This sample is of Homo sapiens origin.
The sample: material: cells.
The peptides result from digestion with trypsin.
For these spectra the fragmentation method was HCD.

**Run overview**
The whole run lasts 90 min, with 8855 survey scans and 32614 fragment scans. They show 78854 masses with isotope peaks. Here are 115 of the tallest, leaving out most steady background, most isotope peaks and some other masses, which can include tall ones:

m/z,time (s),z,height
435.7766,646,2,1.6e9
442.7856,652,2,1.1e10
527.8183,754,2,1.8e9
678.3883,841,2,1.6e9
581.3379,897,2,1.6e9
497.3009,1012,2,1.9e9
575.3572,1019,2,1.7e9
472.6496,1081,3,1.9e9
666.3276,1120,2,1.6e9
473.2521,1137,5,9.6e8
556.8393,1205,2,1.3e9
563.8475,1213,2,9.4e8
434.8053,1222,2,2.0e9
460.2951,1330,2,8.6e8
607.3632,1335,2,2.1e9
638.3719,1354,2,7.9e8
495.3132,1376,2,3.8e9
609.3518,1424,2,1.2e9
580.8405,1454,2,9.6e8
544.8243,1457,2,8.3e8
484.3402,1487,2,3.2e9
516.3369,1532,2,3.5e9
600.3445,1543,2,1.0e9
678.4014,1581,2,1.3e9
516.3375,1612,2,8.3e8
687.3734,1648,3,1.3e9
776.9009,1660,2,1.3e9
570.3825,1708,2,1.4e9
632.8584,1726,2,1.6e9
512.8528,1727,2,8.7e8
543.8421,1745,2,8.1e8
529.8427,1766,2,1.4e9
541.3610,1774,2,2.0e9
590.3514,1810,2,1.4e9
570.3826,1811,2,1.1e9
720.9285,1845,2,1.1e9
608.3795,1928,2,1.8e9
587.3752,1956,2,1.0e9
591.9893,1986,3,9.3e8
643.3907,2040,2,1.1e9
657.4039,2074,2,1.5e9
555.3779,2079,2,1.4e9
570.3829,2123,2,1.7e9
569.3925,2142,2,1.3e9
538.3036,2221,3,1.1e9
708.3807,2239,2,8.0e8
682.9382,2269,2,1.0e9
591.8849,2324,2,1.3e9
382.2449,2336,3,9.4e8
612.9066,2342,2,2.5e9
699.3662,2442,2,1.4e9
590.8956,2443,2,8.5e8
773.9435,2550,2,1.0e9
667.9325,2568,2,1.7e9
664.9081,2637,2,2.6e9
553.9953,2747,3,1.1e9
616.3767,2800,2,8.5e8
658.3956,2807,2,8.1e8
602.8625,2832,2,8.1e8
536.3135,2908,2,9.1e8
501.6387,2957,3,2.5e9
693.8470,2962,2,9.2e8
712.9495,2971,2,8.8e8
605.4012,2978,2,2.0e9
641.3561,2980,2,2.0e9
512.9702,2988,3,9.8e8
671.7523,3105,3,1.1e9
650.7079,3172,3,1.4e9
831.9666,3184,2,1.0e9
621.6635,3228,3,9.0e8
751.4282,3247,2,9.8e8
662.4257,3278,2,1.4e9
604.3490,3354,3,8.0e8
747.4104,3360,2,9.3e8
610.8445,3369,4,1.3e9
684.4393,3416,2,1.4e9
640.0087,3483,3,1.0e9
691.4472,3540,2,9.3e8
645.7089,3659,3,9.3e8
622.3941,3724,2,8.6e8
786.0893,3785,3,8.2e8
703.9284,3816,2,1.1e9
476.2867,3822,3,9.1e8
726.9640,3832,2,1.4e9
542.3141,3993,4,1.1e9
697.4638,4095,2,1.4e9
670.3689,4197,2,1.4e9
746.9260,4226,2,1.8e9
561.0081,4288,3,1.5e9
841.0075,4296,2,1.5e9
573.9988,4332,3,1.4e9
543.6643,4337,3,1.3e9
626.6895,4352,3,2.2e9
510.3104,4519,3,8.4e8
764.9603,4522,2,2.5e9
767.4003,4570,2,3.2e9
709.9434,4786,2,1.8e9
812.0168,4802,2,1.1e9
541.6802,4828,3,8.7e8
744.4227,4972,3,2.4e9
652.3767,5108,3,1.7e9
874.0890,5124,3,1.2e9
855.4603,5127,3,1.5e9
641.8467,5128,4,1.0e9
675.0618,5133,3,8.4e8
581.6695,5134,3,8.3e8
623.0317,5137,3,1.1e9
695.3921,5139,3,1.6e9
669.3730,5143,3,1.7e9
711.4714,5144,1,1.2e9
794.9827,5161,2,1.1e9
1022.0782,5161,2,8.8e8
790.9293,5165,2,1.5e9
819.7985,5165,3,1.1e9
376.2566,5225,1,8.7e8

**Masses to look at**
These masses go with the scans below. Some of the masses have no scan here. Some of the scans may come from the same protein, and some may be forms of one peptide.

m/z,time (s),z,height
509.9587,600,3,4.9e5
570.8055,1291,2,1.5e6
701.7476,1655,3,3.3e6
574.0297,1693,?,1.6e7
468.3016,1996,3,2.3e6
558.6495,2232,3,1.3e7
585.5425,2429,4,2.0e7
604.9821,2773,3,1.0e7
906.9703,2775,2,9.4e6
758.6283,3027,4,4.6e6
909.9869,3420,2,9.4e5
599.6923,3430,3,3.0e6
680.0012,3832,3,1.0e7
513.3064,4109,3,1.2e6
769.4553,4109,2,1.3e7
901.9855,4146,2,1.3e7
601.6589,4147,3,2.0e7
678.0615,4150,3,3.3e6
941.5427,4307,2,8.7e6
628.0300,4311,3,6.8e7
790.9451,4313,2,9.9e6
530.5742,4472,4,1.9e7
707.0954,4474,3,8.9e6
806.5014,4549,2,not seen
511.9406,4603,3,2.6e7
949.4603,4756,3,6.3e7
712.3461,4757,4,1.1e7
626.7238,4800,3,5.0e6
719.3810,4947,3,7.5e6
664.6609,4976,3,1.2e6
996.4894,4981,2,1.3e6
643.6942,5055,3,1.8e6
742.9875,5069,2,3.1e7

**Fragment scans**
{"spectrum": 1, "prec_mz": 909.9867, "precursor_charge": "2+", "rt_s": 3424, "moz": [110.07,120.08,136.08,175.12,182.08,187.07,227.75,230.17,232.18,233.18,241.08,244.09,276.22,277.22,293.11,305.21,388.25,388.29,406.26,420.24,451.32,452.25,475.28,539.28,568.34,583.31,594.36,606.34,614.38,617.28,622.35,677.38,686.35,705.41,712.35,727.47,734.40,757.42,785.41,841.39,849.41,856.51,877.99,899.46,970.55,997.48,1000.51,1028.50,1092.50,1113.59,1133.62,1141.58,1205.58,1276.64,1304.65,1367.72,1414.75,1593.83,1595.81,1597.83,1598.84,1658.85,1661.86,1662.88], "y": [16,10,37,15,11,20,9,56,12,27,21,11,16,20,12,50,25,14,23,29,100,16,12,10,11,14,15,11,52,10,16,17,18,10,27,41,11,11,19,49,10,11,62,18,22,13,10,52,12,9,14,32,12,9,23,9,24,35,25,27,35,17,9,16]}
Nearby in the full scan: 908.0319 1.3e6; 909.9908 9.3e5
Fragment matches:
451.32	y1
614.38	y2
727.47	y3
856.51	y4
970.55	y5
1133.62	y6
1367.72	y8
452.25	b1
539.28	b2
686.35	b3
849.41	b4
1092.50	b6
1205.58	b7
420.24	y4-NH3^2
475.28	b2-CH4SO
622.35	b3-CH4SO
899.46	b5-CH4SO
1028.50	b6-CH4SO
1141.58	b7-CH4SO
1304.65	b8-CH4SO
877.99	precursor-CH4SO^2
120.08	immonium F
136.08	immonium Y
305.21	whole tag
Peptide call: [TMTpro]-M[Oxidation]SFYNELYK[TMTpro]
Reliability: secure

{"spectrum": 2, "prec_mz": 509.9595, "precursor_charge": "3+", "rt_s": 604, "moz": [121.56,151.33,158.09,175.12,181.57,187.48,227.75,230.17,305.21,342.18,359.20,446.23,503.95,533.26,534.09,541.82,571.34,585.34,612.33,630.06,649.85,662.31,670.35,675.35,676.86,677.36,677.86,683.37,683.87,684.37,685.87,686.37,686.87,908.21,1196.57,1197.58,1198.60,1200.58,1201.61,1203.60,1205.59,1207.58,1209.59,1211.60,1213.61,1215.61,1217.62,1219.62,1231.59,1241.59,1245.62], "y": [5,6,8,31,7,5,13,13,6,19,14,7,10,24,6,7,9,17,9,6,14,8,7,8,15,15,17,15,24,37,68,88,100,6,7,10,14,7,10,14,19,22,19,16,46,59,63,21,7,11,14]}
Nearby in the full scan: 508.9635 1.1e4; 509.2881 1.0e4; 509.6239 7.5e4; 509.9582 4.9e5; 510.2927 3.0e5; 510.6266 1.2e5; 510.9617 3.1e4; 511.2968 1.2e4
Fragment matches:
175.12	y1
359.20	y3
446.23	y4
533.26	y5
662.31	y6
541.82	b4^2
585.34	b5^2
158.09	y1-NH3
342.18	y3-NH3
503.95	precursor-H2O^3
305.21	whole tag
Peptide call: [TMTpro]-K[TMTpro]EESSPSR
Reliability: probable

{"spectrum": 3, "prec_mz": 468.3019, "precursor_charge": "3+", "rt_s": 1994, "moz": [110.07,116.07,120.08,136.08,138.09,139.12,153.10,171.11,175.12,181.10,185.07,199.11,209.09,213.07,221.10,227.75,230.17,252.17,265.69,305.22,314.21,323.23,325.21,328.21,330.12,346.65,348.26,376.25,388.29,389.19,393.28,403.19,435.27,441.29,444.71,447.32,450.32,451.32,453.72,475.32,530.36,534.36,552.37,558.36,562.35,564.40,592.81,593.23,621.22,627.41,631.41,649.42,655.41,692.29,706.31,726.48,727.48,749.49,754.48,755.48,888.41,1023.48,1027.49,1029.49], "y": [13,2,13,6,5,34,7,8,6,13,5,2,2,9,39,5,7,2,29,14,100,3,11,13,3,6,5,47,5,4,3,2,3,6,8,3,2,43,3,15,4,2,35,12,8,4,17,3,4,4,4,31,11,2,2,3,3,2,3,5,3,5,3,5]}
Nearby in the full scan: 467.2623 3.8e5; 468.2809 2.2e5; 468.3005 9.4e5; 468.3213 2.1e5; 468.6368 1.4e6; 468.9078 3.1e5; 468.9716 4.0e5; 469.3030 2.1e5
Fragment matches:
451.32	y1
552.37	y2
649.42	y3
325.21	y3^2
376.25	b1
475.32	b2
558.36	b3
655.41	b4
754.48	b5
534.36	y2-H2O
631.41	y3-H2O
348.26	a1
447.32	a2
530.36	a3
627.41	a4
726.48	a5
305.22	whole tag
Peptide call: [TMTpro]-AVT[Dehydrated]PVPTK[TMTpro]
Reliability: probable

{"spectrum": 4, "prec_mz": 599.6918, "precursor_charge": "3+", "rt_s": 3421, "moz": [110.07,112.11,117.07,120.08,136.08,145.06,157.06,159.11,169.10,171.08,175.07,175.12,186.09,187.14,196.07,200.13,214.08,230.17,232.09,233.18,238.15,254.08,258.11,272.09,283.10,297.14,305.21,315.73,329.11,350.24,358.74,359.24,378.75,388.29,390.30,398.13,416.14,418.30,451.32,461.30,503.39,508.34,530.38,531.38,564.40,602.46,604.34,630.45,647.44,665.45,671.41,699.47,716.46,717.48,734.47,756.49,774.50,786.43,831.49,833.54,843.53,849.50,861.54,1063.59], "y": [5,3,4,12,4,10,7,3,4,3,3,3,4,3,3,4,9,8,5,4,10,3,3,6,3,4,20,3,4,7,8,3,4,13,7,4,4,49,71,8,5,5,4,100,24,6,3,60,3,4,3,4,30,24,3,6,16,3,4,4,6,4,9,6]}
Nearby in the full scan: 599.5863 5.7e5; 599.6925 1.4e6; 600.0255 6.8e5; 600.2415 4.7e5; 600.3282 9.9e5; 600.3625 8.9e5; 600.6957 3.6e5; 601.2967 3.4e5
Fragment matches: nothing assigned
Peptide call: unassigned

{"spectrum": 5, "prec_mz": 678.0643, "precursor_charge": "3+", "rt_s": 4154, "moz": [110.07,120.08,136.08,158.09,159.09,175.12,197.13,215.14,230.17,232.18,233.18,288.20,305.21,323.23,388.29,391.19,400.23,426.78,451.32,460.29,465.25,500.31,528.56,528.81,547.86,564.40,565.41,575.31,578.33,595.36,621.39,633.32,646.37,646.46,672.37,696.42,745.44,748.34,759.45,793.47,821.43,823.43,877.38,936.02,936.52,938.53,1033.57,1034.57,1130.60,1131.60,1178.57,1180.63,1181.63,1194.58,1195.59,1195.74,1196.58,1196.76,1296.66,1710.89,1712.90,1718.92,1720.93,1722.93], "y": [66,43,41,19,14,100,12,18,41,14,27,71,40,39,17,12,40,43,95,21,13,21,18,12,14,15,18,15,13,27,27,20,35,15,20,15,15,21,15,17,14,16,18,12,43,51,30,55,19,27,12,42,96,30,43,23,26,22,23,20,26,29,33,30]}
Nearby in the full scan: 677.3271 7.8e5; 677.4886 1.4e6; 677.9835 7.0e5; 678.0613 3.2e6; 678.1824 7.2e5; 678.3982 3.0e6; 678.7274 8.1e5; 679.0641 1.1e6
Fragment matches:
175.12	y1
288.20	y2
823.43	y7
936.52	y8
1033.57	y9
1180.63	y10
426.78	b2^2
500.31	b3^2
158.09	y1-NH3
120.08	immonium F
136.08	immonium Y
305.21	whole tag
Peptide call: [TMTpro]-K[TMTpro]DFPLSGYVELR
Reliability: secure

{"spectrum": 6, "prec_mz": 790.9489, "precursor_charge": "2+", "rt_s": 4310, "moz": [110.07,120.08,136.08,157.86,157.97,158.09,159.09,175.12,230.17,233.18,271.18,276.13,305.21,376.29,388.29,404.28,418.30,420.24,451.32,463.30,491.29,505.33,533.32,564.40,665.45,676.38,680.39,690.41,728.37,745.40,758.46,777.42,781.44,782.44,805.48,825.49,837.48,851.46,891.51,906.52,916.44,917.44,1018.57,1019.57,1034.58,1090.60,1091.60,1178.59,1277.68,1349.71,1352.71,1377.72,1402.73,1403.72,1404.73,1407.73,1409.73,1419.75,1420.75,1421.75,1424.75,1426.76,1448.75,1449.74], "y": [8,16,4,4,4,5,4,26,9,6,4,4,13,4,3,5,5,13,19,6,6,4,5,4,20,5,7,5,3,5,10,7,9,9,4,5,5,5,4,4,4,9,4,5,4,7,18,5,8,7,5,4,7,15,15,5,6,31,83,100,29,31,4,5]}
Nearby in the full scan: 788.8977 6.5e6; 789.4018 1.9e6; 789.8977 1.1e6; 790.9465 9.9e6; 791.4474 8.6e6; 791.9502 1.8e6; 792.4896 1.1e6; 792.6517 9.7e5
Fragment matches:
175.12	y1
1090.60	y9
491.29	b1
676.38	b3
777.42	b4
1018.57	b6
158.09	y1-NH3
271.18	y2-NH3
463.30	a1
782.44	precursor-NH3^2
120.08	immonium F
159.09	immonium W
305.21	whole tag
1019.57	b6+i
Peptide call: [TMTpro]-WGQTLQFQLR
Reliability: probable
Probably co-isolated: [TMTpro]-VTGQFPWSSLR, 2+, precursor 791.44. Ions: b2 505.33, b4 690.41, y6 745.40, b5 837.48, y10 1178.59

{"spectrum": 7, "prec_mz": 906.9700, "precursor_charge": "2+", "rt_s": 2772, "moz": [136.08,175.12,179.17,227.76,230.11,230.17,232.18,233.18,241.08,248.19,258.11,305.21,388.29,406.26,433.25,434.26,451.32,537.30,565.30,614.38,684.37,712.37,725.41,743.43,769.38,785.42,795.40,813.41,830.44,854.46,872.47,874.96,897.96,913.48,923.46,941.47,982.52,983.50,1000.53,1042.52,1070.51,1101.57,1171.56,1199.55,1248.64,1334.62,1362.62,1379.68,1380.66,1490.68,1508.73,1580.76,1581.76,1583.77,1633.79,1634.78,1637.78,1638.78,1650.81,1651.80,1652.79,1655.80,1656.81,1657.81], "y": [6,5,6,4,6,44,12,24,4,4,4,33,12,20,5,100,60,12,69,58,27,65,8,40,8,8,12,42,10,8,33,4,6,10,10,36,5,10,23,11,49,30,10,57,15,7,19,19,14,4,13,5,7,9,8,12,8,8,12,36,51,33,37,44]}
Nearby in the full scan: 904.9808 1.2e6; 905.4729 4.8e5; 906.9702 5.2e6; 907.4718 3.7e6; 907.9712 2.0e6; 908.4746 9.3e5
Fragment matches:
451.32	y1
614.38	y2
743.43	y3
872.47	y4
1000.53	y5
1101.57	y6
1248.64	y7
1379.68	y8
434.26	b1
565.30	b2
712.37	b3
813.41	b4
941.47	b5
1070.51	b6
1199.55	b7
1362.62	b8
725.41	y3-H2O
854.46	y4-H2O
982.52	y5-H2O
983.50	y5-NH3
795.40	b4-H2O
923.46	b5-H2O
406.26	a1
537.30	a2
684.37	a3
785.42	a4
913.48	a5
1042.52	a6
1171.56	a7
1334.62	a8
897.96	precursor-H2O^2
230.11	TQ internal
258.11	QE internal
136.08	immonium Y
305.21	whole tag
Peptide call: [TMTpro]-EMFTQEEYK[TMTpro]
Reliability: secure

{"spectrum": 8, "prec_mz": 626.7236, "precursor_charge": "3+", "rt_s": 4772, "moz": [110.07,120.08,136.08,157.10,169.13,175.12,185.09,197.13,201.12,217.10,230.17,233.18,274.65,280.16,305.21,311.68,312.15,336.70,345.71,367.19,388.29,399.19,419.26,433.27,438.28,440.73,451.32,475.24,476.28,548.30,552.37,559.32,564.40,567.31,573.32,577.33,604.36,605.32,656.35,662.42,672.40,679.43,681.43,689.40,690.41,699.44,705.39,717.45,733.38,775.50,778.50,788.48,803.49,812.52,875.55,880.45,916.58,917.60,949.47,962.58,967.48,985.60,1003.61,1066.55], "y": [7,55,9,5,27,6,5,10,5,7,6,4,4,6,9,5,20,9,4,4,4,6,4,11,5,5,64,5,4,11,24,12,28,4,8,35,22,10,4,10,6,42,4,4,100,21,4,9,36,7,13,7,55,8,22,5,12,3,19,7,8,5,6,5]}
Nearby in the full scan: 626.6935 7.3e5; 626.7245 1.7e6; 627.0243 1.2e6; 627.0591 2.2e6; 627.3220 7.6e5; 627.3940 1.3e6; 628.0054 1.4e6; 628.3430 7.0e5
Fragment matches:
451.32	y1
564.40	y2
679.43	y3
778.50	y4
875.55	y5
438.28	y5^2
962.58	y6
419.26	b1
476.28	b2
577.33	b3
690.41	b4
803.49	b5
916.58	b6
1003.61	b7
559.32	b3-H2O
672.40	b4-H2O
985.60	b7-H2O
662.42	a4
775.50	a5
157.10	SP-CO internal
169.13	PV-CO internal
185.09	SP internal
197.13	PV internal
201.12	LS internal
312.15	PVD internal
399.19	SPVD internal
305.21	whole tag
Peptide call: [TMTpro]-NGTLILSPVDIK[TMTpro]
Reliability: secure

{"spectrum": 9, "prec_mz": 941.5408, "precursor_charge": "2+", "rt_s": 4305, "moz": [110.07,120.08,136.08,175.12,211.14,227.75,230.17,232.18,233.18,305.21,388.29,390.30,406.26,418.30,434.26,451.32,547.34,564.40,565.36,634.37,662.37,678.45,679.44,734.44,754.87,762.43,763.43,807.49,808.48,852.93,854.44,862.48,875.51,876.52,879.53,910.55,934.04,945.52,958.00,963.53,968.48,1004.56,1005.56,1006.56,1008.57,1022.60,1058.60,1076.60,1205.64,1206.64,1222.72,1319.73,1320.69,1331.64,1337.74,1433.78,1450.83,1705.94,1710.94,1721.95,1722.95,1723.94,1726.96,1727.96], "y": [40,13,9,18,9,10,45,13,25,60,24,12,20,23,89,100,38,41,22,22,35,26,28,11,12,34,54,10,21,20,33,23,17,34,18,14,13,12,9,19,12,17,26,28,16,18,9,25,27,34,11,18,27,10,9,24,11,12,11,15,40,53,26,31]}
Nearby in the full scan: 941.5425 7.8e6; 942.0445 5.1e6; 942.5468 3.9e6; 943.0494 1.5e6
Fragment matches:
451.32	y1
565.36	y2
678.45	y3
807.49	y4
434.26	b1
547.34	b2
634.37	b3
762.43	b4
875.51	b5
1004.56	b6
406.26	a1
734.44	a4
305.21	whole tag
Peptide call: [TMTpro]-ELSQIEAELNK[TMTpro]
Reliability: secure

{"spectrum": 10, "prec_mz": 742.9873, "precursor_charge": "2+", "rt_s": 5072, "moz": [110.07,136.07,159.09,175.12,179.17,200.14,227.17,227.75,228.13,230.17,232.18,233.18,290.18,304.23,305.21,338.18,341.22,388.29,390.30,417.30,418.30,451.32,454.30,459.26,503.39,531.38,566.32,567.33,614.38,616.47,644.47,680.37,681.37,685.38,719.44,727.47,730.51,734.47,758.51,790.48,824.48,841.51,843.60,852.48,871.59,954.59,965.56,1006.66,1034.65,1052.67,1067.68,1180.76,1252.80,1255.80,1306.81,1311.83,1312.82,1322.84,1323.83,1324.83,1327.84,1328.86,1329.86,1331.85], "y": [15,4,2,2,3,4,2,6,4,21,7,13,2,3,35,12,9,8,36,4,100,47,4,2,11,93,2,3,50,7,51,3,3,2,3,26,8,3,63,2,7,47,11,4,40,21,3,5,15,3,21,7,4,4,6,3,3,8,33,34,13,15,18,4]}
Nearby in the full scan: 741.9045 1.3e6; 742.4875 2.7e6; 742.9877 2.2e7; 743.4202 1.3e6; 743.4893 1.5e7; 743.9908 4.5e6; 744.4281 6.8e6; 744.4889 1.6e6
Fragment matches:
451.32	y1
614.38	y2
727.47	y3
841.51	y4
954.59	y5
1067.68	y6
418.30	b1
531.38	b2
644.47	b3
758.51	b4
871.59	b5
1034.65	b6
824.48	y4-NH3
390.30	a1
503.39	a2
616.47	a3
730.51	a4
843.60	a5
1006.66	a6
734.47	precursor-NH3^2
200.14	IN-CO internal
227.17	LI internal
228.13	IN internal
341.22	LIN internal
454.30	LINL internal
136.07	immonium Y
305.21	whole tag
Peptide call: [TMTpro]-LLINLYK[TMTpro]
Reliability: secure

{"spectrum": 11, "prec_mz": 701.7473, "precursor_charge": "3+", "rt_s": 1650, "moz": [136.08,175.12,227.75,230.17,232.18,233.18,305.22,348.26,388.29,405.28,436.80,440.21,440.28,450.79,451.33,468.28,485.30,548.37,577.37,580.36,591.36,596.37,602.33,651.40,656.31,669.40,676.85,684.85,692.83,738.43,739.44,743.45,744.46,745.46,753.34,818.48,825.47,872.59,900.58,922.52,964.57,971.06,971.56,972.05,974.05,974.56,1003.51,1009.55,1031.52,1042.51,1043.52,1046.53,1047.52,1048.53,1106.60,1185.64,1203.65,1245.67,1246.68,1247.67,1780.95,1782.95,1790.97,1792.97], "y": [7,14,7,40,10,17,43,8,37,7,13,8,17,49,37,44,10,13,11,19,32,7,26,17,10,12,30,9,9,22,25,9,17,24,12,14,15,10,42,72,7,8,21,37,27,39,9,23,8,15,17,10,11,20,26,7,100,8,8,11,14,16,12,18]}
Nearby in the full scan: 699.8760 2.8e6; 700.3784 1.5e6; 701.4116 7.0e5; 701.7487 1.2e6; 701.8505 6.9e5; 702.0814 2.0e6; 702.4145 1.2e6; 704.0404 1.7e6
Fragment matches:
451.33	y1
580.36	y2
651.40	y3
738.43	y4
825.47	y5
922.52	y6
1009.55	y7
1106.60	y8
1203.65	y9
602.33	y9^2
818.48	y10^2
468.28	b1
900.58	b2
450.79	b2^2
591.36	b5^2
1185.64	y9-H2O
440.28	a1
872.59	a2
136.08	immonium Y
305.22	whole tag
Peptide call: [TMTpro]-YK[TMTpro]PPSPSSAEK[TMTpro]
Reliability: secure

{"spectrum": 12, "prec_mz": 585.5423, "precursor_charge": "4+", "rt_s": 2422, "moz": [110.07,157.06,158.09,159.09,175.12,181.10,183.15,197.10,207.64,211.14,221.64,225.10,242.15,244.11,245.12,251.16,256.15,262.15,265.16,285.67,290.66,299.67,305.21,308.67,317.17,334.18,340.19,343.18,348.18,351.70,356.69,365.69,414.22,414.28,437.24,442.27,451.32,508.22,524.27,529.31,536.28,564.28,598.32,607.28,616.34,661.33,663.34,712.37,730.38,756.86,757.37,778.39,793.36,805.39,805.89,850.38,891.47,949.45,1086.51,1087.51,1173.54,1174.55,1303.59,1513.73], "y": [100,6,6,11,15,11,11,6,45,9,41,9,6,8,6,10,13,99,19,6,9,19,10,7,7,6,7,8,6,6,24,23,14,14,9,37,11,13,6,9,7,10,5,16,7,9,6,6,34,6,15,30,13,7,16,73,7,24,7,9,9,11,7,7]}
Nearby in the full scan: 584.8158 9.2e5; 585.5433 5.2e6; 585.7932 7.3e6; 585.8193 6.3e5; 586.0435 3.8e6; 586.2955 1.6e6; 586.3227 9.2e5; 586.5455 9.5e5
Fragment matches:
175.12	y1
262.15	y2
508.22	y4
607.28	y5
793.36	y6
850.38	y7
949.45	y8
1086.51	y9
1173.54	y10
756.86	y13^2
805.39	y14^2
442.27	b1
221.64	b1^2
529.31	b2
265.16	b2^2
616.34	b3
308.67	b3^2
730.38	b4
365.69	b4^2
414.22	b5^2
158.09	y1-NH3
245.12	y2-NH3
256.15	b2-H2O^2
598.32	b3-H2O
299.67	b3-H2O^2
712.37	b4-H2O
356.69	b4-H2O^2
414.28	a1
183.15	PL-CO internal
197.10	SH-CO internal
211.14	PL internal
225.10	SH internal
244.11	GW internal
340.19	PLE internal
343.18	VGW internal
437.24	PPLE internal
524.27	PPLES internal
564.28	PLESH internal
661.33	PPLESH internal
663.34	PLESHV internal
110.07	immonium H
159.09	immonium W
305.21	whole tag
1087.51	y9+i
1174.55	y10+i
Peptide call: [TMTpro]-HSSNPPLESHVGWVMDSR
Reliability: secure

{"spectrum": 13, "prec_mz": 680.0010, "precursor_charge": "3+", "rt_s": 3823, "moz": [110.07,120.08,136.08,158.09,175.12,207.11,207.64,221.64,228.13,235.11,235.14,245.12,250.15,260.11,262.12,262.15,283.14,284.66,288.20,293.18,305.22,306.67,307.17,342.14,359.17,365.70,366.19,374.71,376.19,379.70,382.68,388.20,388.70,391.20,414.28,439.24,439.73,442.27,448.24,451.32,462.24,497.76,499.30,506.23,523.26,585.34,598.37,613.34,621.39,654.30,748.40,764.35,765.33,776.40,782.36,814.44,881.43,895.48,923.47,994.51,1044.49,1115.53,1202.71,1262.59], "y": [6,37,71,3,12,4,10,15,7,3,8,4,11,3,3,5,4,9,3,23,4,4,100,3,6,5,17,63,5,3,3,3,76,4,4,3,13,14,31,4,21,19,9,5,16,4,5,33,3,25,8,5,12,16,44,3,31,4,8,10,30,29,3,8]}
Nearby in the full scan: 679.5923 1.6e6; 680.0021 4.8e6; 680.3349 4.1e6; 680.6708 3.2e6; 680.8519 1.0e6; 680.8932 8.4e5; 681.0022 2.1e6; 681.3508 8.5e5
Fragment matches:
175.12	y1
262.15	y2
376.19	y3
523.26	y4
654.30	y5
782.36	y6
881.43	y7
1044.49	y8
1115.53	y9
1262.59	y10
442.27	b1
221.64	b1^2
499.30	b2
250.15	b2^2
613.34	b3
307.17	b3^2
776.40	b4
388.70	b4^2
923.47	b5
462.24	b5^2
994.51	b6
497.76	b6^2
158.09	y1-NH3
245.12	y2-NH3
359.17	y3-NH3
506.23	y4-NH3
764.35	y6-H2O
765.33	y6-NH3
382.68	y6-H2O^2
379.70	b4-H2O^2
414.28	a1
585.34	a3
748.40	a4
895.48	a5
207.11	AY-CO internal
228.13	VQ internal
235.11	AY internal
260.11	QM internal
262.12	FN internal
391.20	YVQ internal
110.07	immonium H
120.08	immonium F
136.08	immonium Y
305.22	whole tag
Peptide call: [TMTpro]-HGNYFAYVQMFNSR
Reliability: secure

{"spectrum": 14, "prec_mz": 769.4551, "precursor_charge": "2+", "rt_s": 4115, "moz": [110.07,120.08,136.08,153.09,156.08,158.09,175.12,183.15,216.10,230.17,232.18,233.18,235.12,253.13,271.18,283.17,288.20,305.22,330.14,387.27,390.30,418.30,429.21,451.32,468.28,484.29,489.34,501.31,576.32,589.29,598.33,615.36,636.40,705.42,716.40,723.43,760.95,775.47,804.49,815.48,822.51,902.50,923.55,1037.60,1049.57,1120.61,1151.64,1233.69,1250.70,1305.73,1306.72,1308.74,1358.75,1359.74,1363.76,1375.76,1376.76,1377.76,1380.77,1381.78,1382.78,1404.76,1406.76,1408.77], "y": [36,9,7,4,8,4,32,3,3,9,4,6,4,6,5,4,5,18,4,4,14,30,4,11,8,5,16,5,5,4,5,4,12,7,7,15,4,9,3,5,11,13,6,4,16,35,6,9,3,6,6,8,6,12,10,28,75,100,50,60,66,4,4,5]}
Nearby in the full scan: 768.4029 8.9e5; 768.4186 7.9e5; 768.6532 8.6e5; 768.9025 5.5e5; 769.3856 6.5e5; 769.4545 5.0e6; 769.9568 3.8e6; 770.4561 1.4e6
Fragment matches:
175.12	y1
288.20	y2
387.27	y3
501.31	y4
615.36	y5
716.40	y6
815.48	y7
902.50	y8
1049.57	y9
1120.61	y10
418.30	b1
489.34	b2
636.40	b3
723.43	b4
822.51	b5
923.55	b6
1037.60	b7
1151.64	b8
1250.70	b9
158.09	y1-NH3
271.18	y2-NH3
484.29	y4-NH3
598.33	y5-NH3
705.42	b4-H2O
804.49	b5-H2O
1233.69	b9-NH3
390.30	a1
760.95	precursor-NH3^2
330.14	TNN internal
429.21	VTNN internal
120.08	immonium F
305.22	whole tag
Peptide call: [TMTpro]-LAFSVTNNVIR
Reliability: secure

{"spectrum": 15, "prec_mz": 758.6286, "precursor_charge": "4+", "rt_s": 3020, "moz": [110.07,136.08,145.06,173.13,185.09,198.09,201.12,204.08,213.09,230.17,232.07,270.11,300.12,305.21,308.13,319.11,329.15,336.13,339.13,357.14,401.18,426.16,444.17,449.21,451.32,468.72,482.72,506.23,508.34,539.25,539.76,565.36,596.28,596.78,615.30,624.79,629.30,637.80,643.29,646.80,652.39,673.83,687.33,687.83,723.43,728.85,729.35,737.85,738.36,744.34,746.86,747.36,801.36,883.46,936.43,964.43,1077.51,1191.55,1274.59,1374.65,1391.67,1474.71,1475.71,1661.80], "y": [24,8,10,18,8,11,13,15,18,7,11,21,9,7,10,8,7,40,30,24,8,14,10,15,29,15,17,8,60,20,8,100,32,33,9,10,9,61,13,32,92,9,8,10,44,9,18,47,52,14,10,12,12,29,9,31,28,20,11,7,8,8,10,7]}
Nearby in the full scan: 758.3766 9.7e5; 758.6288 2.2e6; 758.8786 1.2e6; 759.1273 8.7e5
Fragment matches: nothing assigned
Peptide call: not identified

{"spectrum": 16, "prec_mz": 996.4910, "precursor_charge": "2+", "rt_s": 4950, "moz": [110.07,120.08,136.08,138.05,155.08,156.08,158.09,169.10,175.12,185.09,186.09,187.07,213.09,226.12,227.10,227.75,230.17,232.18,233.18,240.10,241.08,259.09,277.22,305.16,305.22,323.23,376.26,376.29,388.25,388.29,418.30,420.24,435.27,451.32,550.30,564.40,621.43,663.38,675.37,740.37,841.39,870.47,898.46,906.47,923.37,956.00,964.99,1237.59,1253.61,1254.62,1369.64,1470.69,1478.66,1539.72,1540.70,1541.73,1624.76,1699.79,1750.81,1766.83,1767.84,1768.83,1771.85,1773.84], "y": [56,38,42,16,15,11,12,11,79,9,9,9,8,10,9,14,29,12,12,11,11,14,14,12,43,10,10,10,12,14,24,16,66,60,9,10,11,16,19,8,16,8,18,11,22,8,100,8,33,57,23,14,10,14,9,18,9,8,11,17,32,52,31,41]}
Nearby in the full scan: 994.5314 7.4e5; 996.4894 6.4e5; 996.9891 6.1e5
Fragment matches:
175.12	y1
435.27	y3
550.30	y4
663.38	y5
906.47	y7
1253.61	y10
1540.70	y13
158.09	y1-NH3
305.16	y2-NH3
675.37	b4-CH4SO
1539.72	b11-H2O
120.08	immonium F
305.22	whole tag
Peptide call: [TMTpro]-M[Oxidation]ATDFAENELDLFR
Reliability: secure

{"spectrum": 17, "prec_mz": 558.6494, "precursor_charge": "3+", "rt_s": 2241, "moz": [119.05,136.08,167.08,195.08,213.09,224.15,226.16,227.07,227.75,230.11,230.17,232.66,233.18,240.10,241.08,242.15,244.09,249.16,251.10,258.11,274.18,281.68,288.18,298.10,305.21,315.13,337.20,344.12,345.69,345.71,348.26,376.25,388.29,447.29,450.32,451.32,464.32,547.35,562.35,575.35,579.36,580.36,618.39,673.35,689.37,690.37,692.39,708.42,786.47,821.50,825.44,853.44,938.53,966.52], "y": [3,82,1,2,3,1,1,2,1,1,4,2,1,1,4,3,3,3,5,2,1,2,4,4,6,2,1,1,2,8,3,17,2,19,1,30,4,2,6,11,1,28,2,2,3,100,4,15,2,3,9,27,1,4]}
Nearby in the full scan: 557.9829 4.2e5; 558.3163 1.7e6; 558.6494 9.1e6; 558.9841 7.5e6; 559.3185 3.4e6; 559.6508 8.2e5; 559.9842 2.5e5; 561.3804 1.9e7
Fragment matches:
451.32	y1
226.16	y1^2
580.36	y2
708.42	y3
821.50	y4
376.25	b1
447.29	b2
575.35	b3
690.37	b4
853.44	b5
966.52	b6
562.35	y2-H2O
281.68	y2-H2O^2
345.71	y3-H2O^2
673.35	b4-NH3
348.26	a1
547.35	a3
825.44	a5
938.53	a6
230.11	QE-CO internal
240.10	QE-H2O internal
242.15	LQ internal
244.09	QD internal
258.11	QE internal
315.13	AQD internal
136.08	immonium Y
305.21	whole tag
Peptide call: [TMTpro]-AAQDYLQEK[TMTpro]
Reliability: secure

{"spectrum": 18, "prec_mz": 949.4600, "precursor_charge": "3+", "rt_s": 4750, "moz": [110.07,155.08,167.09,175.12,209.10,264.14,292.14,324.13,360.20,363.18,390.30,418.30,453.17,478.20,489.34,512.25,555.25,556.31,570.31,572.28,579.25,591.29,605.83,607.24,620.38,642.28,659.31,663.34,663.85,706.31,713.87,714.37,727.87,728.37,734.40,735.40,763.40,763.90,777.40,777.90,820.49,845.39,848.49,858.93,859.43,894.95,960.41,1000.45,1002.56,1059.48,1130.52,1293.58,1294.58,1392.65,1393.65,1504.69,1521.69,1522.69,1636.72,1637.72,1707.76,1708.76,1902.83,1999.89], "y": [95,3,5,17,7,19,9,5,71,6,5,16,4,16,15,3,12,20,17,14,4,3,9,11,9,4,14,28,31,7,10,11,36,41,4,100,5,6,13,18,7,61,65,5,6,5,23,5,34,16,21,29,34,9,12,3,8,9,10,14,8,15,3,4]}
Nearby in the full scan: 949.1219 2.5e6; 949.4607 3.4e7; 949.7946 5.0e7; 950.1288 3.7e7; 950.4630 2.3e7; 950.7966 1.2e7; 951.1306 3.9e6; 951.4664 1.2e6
Fragment matches:
175.12	y1
360.20	y3
572.28	y5
659.31	y6
845.39	y7
960.41	y8
1059.48	y9
1130.52	y10
1293.58	y11
1392.65	y12
1521.69	y13
1636.72	y14
1707.76	y15
418.30	b1
489.34	b2
620.38	b3
735.40	b4
848.49	b5
1002.56	b7
570.31	b8^2
605.83	b9^2
663.34	b10^2
727.87	b11^2
777.40	b12^2
858.93	b13^2
555.25	y5-NH3
642.28	y6-NH3
390.30	a1
820.49	a5
155.08	PG internal
209.10	HA internal
292.14	PGH internal
324.13	HAD internal
363.18	PGHA internal
453.17	HADE internal
478.20	PGHAD internal
607.24	PGHADE internal
110.07	immonium H
663.85	b10^2+i
728.37	b11^2+i
777.90	b12^2+i
859.43	b13^2+i
1294.58	y11+i
1393.65	y12+i
1522.69	y13+i
1637.72	y14+i
1708.76	y15+i
Peptide call: [TMTpro]-LAMDLPGHADEVYAVDWSPDGQR
Reliability: secure

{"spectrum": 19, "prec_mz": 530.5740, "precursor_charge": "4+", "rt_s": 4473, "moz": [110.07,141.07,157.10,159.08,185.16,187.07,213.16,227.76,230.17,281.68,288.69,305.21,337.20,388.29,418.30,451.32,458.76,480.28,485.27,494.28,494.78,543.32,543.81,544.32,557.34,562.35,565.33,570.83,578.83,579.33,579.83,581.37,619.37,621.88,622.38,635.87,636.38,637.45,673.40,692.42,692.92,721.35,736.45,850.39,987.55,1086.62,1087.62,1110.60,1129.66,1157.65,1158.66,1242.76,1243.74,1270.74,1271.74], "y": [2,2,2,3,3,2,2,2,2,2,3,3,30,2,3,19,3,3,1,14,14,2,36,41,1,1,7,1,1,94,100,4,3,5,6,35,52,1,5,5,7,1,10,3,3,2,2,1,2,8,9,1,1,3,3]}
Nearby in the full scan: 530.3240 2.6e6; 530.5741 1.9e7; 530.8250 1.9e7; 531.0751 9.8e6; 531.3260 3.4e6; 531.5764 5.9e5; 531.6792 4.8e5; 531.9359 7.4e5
Fragment matches:
451.32	y1
736.45	y4
673.40	b3
337.20	b3^2
458.76	b6^2
987.55	b7
494.28	b7^2
1086.62	b8
543.81	b8^2
1157.65	b9
579.33	b9^2
1270.74	b10
635.87	b10^2
692.42	b11^2
562.35	y2-H2O
281.68	y2-H2O^2
619.37	y3-H2O
485.27	b7-H2O^2
1129.66	a9
141.07	SA-H2O internal
157.10	GV internal
159.08	SA internal
185.16	LV-CO internal
187.07	GE internal
213.16	LV internal
305.21	whole tag
494.78	b7^2+i
544.32	b8^2+i
579.83	b9^2+i
636.38	b10^2+i
692.92	b11^2+i
1087.62	b8+i
1158.66	b9+i
1271.74	b10+i
Peptide call: [TMTpro]-RPN[Deamidated]GVSAVALLVGEK[TMTpro]
Reliability: secure

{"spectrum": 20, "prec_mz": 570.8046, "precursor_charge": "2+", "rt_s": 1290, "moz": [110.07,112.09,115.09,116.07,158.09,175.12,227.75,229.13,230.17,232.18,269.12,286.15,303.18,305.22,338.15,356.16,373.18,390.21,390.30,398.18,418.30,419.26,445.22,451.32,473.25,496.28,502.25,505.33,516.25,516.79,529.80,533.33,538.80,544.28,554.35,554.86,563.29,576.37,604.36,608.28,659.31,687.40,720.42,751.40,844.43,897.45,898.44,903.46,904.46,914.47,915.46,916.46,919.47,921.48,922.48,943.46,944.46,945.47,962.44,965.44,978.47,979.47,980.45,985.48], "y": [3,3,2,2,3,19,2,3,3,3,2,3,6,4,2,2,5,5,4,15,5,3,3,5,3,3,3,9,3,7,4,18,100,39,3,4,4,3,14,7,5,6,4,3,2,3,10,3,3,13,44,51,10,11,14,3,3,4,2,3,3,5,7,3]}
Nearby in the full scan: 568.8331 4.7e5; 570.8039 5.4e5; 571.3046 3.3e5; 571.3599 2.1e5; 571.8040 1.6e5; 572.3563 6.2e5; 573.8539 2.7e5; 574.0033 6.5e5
Fragment matches:
175.12	y1
303.18	y2
390.21	y3
269.12	y4^2
608.28	y5
418.30	b1
533.33	b2
604.36	b3
751.40	b4
158.09	y1-NH3
286.15	y2-NH3
373.18	y3-NH3
473.25	y4-CH4SO
544.28	y5-CH4SO
659.31	y6-CH4SO
687.40	b4-CH4SO
390.30	a1
505.33	a2
576.37	a3
538.80	precursor-CH4SO^2
112.09	immonium R-NH3
305.22	whole tag
Peptide call: [TMTpro]-LDAM[Oxidation]SQR
Reliability: secure

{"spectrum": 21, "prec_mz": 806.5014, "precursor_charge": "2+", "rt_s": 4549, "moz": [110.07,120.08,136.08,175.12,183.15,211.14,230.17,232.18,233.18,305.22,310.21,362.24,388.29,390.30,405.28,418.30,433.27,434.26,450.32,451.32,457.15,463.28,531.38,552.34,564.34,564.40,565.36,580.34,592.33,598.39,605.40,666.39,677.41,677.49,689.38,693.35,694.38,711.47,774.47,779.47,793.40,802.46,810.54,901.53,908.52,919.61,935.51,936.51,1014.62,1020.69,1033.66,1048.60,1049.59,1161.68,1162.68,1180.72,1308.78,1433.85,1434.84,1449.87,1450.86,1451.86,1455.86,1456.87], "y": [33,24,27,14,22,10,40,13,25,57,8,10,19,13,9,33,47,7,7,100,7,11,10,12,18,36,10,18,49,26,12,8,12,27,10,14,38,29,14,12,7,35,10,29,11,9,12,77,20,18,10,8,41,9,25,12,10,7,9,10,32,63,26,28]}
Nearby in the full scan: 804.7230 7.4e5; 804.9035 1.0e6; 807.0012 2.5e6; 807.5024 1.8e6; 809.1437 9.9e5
Fragment matches:
451.32	y1
598.39	y2
711.47	y3
810.54	y4
1020.69	y6
362.24	b1
463.28	b2
592.33	b3
689.38	b4
802.46	b5
901.53	b6
1014.62	b7
1161.68	b8
564.34	a3
774.47	a5
310.21	PLV internal
120.08	immonium F
305.22	whole tag
Peptide call: [TMTpro]-GTEPLVLFK[TMTpro]
Reliability: secure

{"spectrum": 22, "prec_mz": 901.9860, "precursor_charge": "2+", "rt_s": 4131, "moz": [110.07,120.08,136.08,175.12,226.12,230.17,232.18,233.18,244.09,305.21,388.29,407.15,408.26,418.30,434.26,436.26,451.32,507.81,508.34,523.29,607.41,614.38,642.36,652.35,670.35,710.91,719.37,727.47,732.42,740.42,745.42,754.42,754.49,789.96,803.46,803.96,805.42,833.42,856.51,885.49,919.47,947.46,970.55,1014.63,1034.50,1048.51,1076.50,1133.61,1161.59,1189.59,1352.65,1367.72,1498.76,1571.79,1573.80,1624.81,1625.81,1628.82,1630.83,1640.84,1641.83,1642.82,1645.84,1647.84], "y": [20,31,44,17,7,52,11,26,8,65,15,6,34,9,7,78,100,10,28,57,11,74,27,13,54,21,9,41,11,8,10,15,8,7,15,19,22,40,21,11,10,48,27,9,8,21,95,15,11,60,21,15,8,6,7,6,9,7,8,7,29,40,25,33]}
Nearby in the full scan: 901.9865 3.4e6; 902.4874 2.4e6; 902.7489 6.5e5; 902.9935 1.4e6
Relative to scan 1, this peptide measures about 16.00 Da lighter. The peaks in common include that scan's y1, y2, y3, y4, y5, y6 and y8. Shifted by that mass: scan 1's b1 to 436.26, b2 to 523.29, b3 to 670.35, b4 to 833.42, b6 to 1076.50.
Fragment matches:
451.32	y1
614.38	y2
727.47	y3
856.51	y4
970.55	y5
1133.61	y6
1367.72	y8
436.26	b1
523.29	b2
670.35	b3
833.42	b4
947.46	b5
1076.50	b6
1189.59	b7
1352.65	b8
652.35	b3-H2O
408.26	a1
642.36	a3
805.42	a4
919.47	a5
1048.51	a6
1161.59	a7
244.09	NE internal
407.15	YNE internal
120.08	immonium F
136.08	immonium Y
305.21	whole tag
Peptide call: [TMTpro]-MSFYNELYK[TMTpro]
Reliability: secure

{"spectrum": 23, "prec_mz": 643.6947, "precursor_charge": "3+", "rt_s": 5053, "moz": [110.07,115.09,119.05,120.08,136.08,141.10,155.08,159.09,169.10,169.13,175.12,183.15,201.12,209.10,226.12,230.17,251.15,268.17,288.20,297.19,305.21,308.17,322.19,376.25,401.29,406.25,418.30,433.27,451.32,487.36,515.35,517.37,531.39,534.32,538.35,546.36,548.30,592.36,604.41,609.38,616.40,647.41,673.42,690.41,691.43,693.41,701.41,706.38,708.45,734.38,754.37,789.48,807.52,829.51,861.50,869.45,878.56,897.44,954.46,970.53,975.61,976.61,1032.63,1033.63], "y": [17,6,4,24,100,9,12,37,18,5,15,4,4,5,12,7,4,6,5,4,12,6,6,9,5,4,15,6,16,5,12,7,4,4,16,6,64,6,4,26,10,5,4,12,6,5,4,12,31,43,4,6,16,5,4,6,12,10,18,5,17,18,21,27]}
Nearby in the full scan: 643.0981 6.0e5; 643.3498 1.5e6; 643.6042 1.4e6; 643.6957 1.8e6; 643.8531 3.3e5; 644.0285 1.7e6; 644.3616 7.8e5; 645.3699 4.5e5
Fragment matches:
175.12	y1
288.20	y2
401.29	y3
538.35	y4
609.38	y5
708.45	y6
807.52	y7
878.56	y8
975.61	y9
1032.63	y10
376.25	b1
433.27	b2
548.30	b3
734.38	b4
897.44	b5
954.46	b6
592.36	y5-NH3
691.43	y6-NH3
706.38	a4
869.45	a5
141.10	PA-CO internal
155.08	GP internal
169.10	PA internal
209.10	AH internal
226.12	GPA internal
251.15	HI internal
268.17	PAV internal
308.17	VAH internal
322.19	AHI internal
110.07	immonium H
136.08	immonium Y
159.09	immonium W
305.21	whole tag
976.61	y9+i
1033.63	y10+i
Peptide call: [TMTpro]-AGDWYGPAVVAHILR
Reliability: secure

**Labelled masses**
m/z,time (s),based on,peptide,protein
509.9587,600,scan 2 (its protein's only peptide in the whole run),[TMTpro]-K[TMTpro]EESSPSR,CAP2 (rests on one peptide)
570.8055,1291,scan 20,[TMTpro]-LDAM[Oxidation]SQR,PLCD3
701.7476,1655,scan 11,[TMTpro]-YK[TMTpro]PPSPSSAEK[TMTpro],NUP188
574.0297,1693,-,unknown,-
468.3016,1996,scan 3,[TMTpro]-AVT[Dehydrated]PVPTK[TMTpro],LARP1
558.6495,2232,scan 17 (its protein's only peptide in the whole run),[TMTpro]-AAQDYLQEK[TMTpro],HEATR5B (rests on one peptide)
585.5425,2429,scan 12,[TMTpro]-HSSNPPLESHVGWVMDSR,LARP1
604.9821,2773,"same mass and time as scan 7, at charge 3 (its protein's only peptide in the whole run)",[TMTpro]-EMFTQEEYK[TMTpro],C5orf22 (rests on one peptide)
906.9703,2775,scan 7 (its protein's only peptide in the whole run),[TMTpro]-EMFTQEEYK[TMTpro],C5orf22 (rests on one peptide)
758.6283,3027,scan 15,unknown,-
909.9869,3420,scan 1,[TMTpro]-M[Oxidation]SFYNELYK[TMTpro],NUP188
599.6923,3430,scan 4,unknown,-
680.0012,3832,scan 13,[TMTpro]-HGNYFAYVQMFNSR,NOL11
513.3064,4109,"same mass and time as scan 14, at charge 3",[TMTpro]-LAFSVTNNVIR,NUP188
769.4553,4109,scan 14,[TMTpro]-LAFSVTNNVIR,NUP188
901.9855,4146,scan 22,[TMTpro]-MSFYNELYK[TMTpro],NUP188
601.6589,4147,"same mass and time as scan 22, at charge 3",[TMTpro]-MSFYNELYK[TMTpro],NUP188
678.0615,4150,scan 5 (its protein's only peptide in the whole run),[TMTpro]-K[TMTpro]DFPLSGYVELR,NDUFS3 (rests on one peptide)
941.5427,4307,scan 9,[TMTpro]-ELSQIEAELNK[TMTpro],NUP188
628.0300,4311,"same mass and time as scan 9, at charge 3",[TMTpro]-ELSQIEAELNK[TMTpro],NUP188
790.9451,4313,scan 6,[TMTpro]-WGQTLQFQLR,PLCD3
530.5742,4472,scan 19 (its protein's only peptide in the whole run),[TMTpro]-RPN[Deamidated]GVSAVALLVGEK[TMTpro],C9orf78 (rests on one peptide)
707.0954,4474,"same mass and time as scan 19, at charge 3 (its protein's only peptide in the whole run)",[TMTpro]-RPN[Deamidated]GVSAVALLVGEK[TMTpro],C9orf78 (rests on one peptide)
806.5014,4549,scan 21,[TMTpro]-GTEPLVLFK[TMTpro],NOL11
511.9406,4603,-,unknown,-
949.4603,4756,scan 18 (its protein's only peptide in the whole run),[TMTpro]-LAMDLPGHADEVYAVDWSPDGQR,NLE1 (rests on one peptide)
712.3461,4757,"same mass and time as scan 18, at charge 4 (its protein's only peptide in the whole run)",[TMTpro]-LAMDLPGHADEVYAVDWSPDGQR,NLE1 (rests on one peptide)
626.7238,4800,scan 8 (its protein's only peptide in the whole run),[TMTpro]-NGTLILSPVDIK[TMTpro],FSAF1 (rests on one peptide)
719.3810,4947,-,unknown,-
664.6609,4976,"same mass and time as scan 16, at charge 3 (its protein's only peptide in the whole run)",[TMTpro]-M[Oxidation]ATDFAENELDLFR,NSMCE1 (rests on one peptide)
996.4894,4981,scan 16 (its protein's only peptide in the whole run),[TMTpro]-M[Oxidation]ATDFAENELDLFR,NSMCE1 (rests on one peptide)
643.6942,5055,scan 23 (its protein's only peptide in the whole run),[TMTpro]-AGDWYGPAVVAHILR,ATG4C (rests on one peptide)
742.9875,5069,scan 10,[TMTpro]-LLINLYK[TMTpro],NOL11

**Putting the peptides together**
- Scans 1, 9, 11, 14 and 22: 4 peptides of Nucleoporin NUP188 (NUP188, Q5SRE5). These scans cover residues 28-38, 50-60, 471-479 and 816-826 of its 1749 residues.
- Scans 3 and 12: 2 peptides of La-related protein 1 (LARP1, Q6PKG0). These scans cover residues 524-531 and 822-839 of its 1096 residues.
- Scans 6 and 20: 2 peptides of 1-phosphatidylinositol 4,5-bisphosphate phosphodiesterase delta-3 (PLCD3, Q8N3E9). These scans cover residues 174-180 and 716-725 of its 789 residues.
- Scans 10, 13 and 21: 3 peptides of Nucleolar protein 11 (NOL11, Q9H8H0). These scans cover residues 117-125, 174-187 and 670-676 of its 719 residues.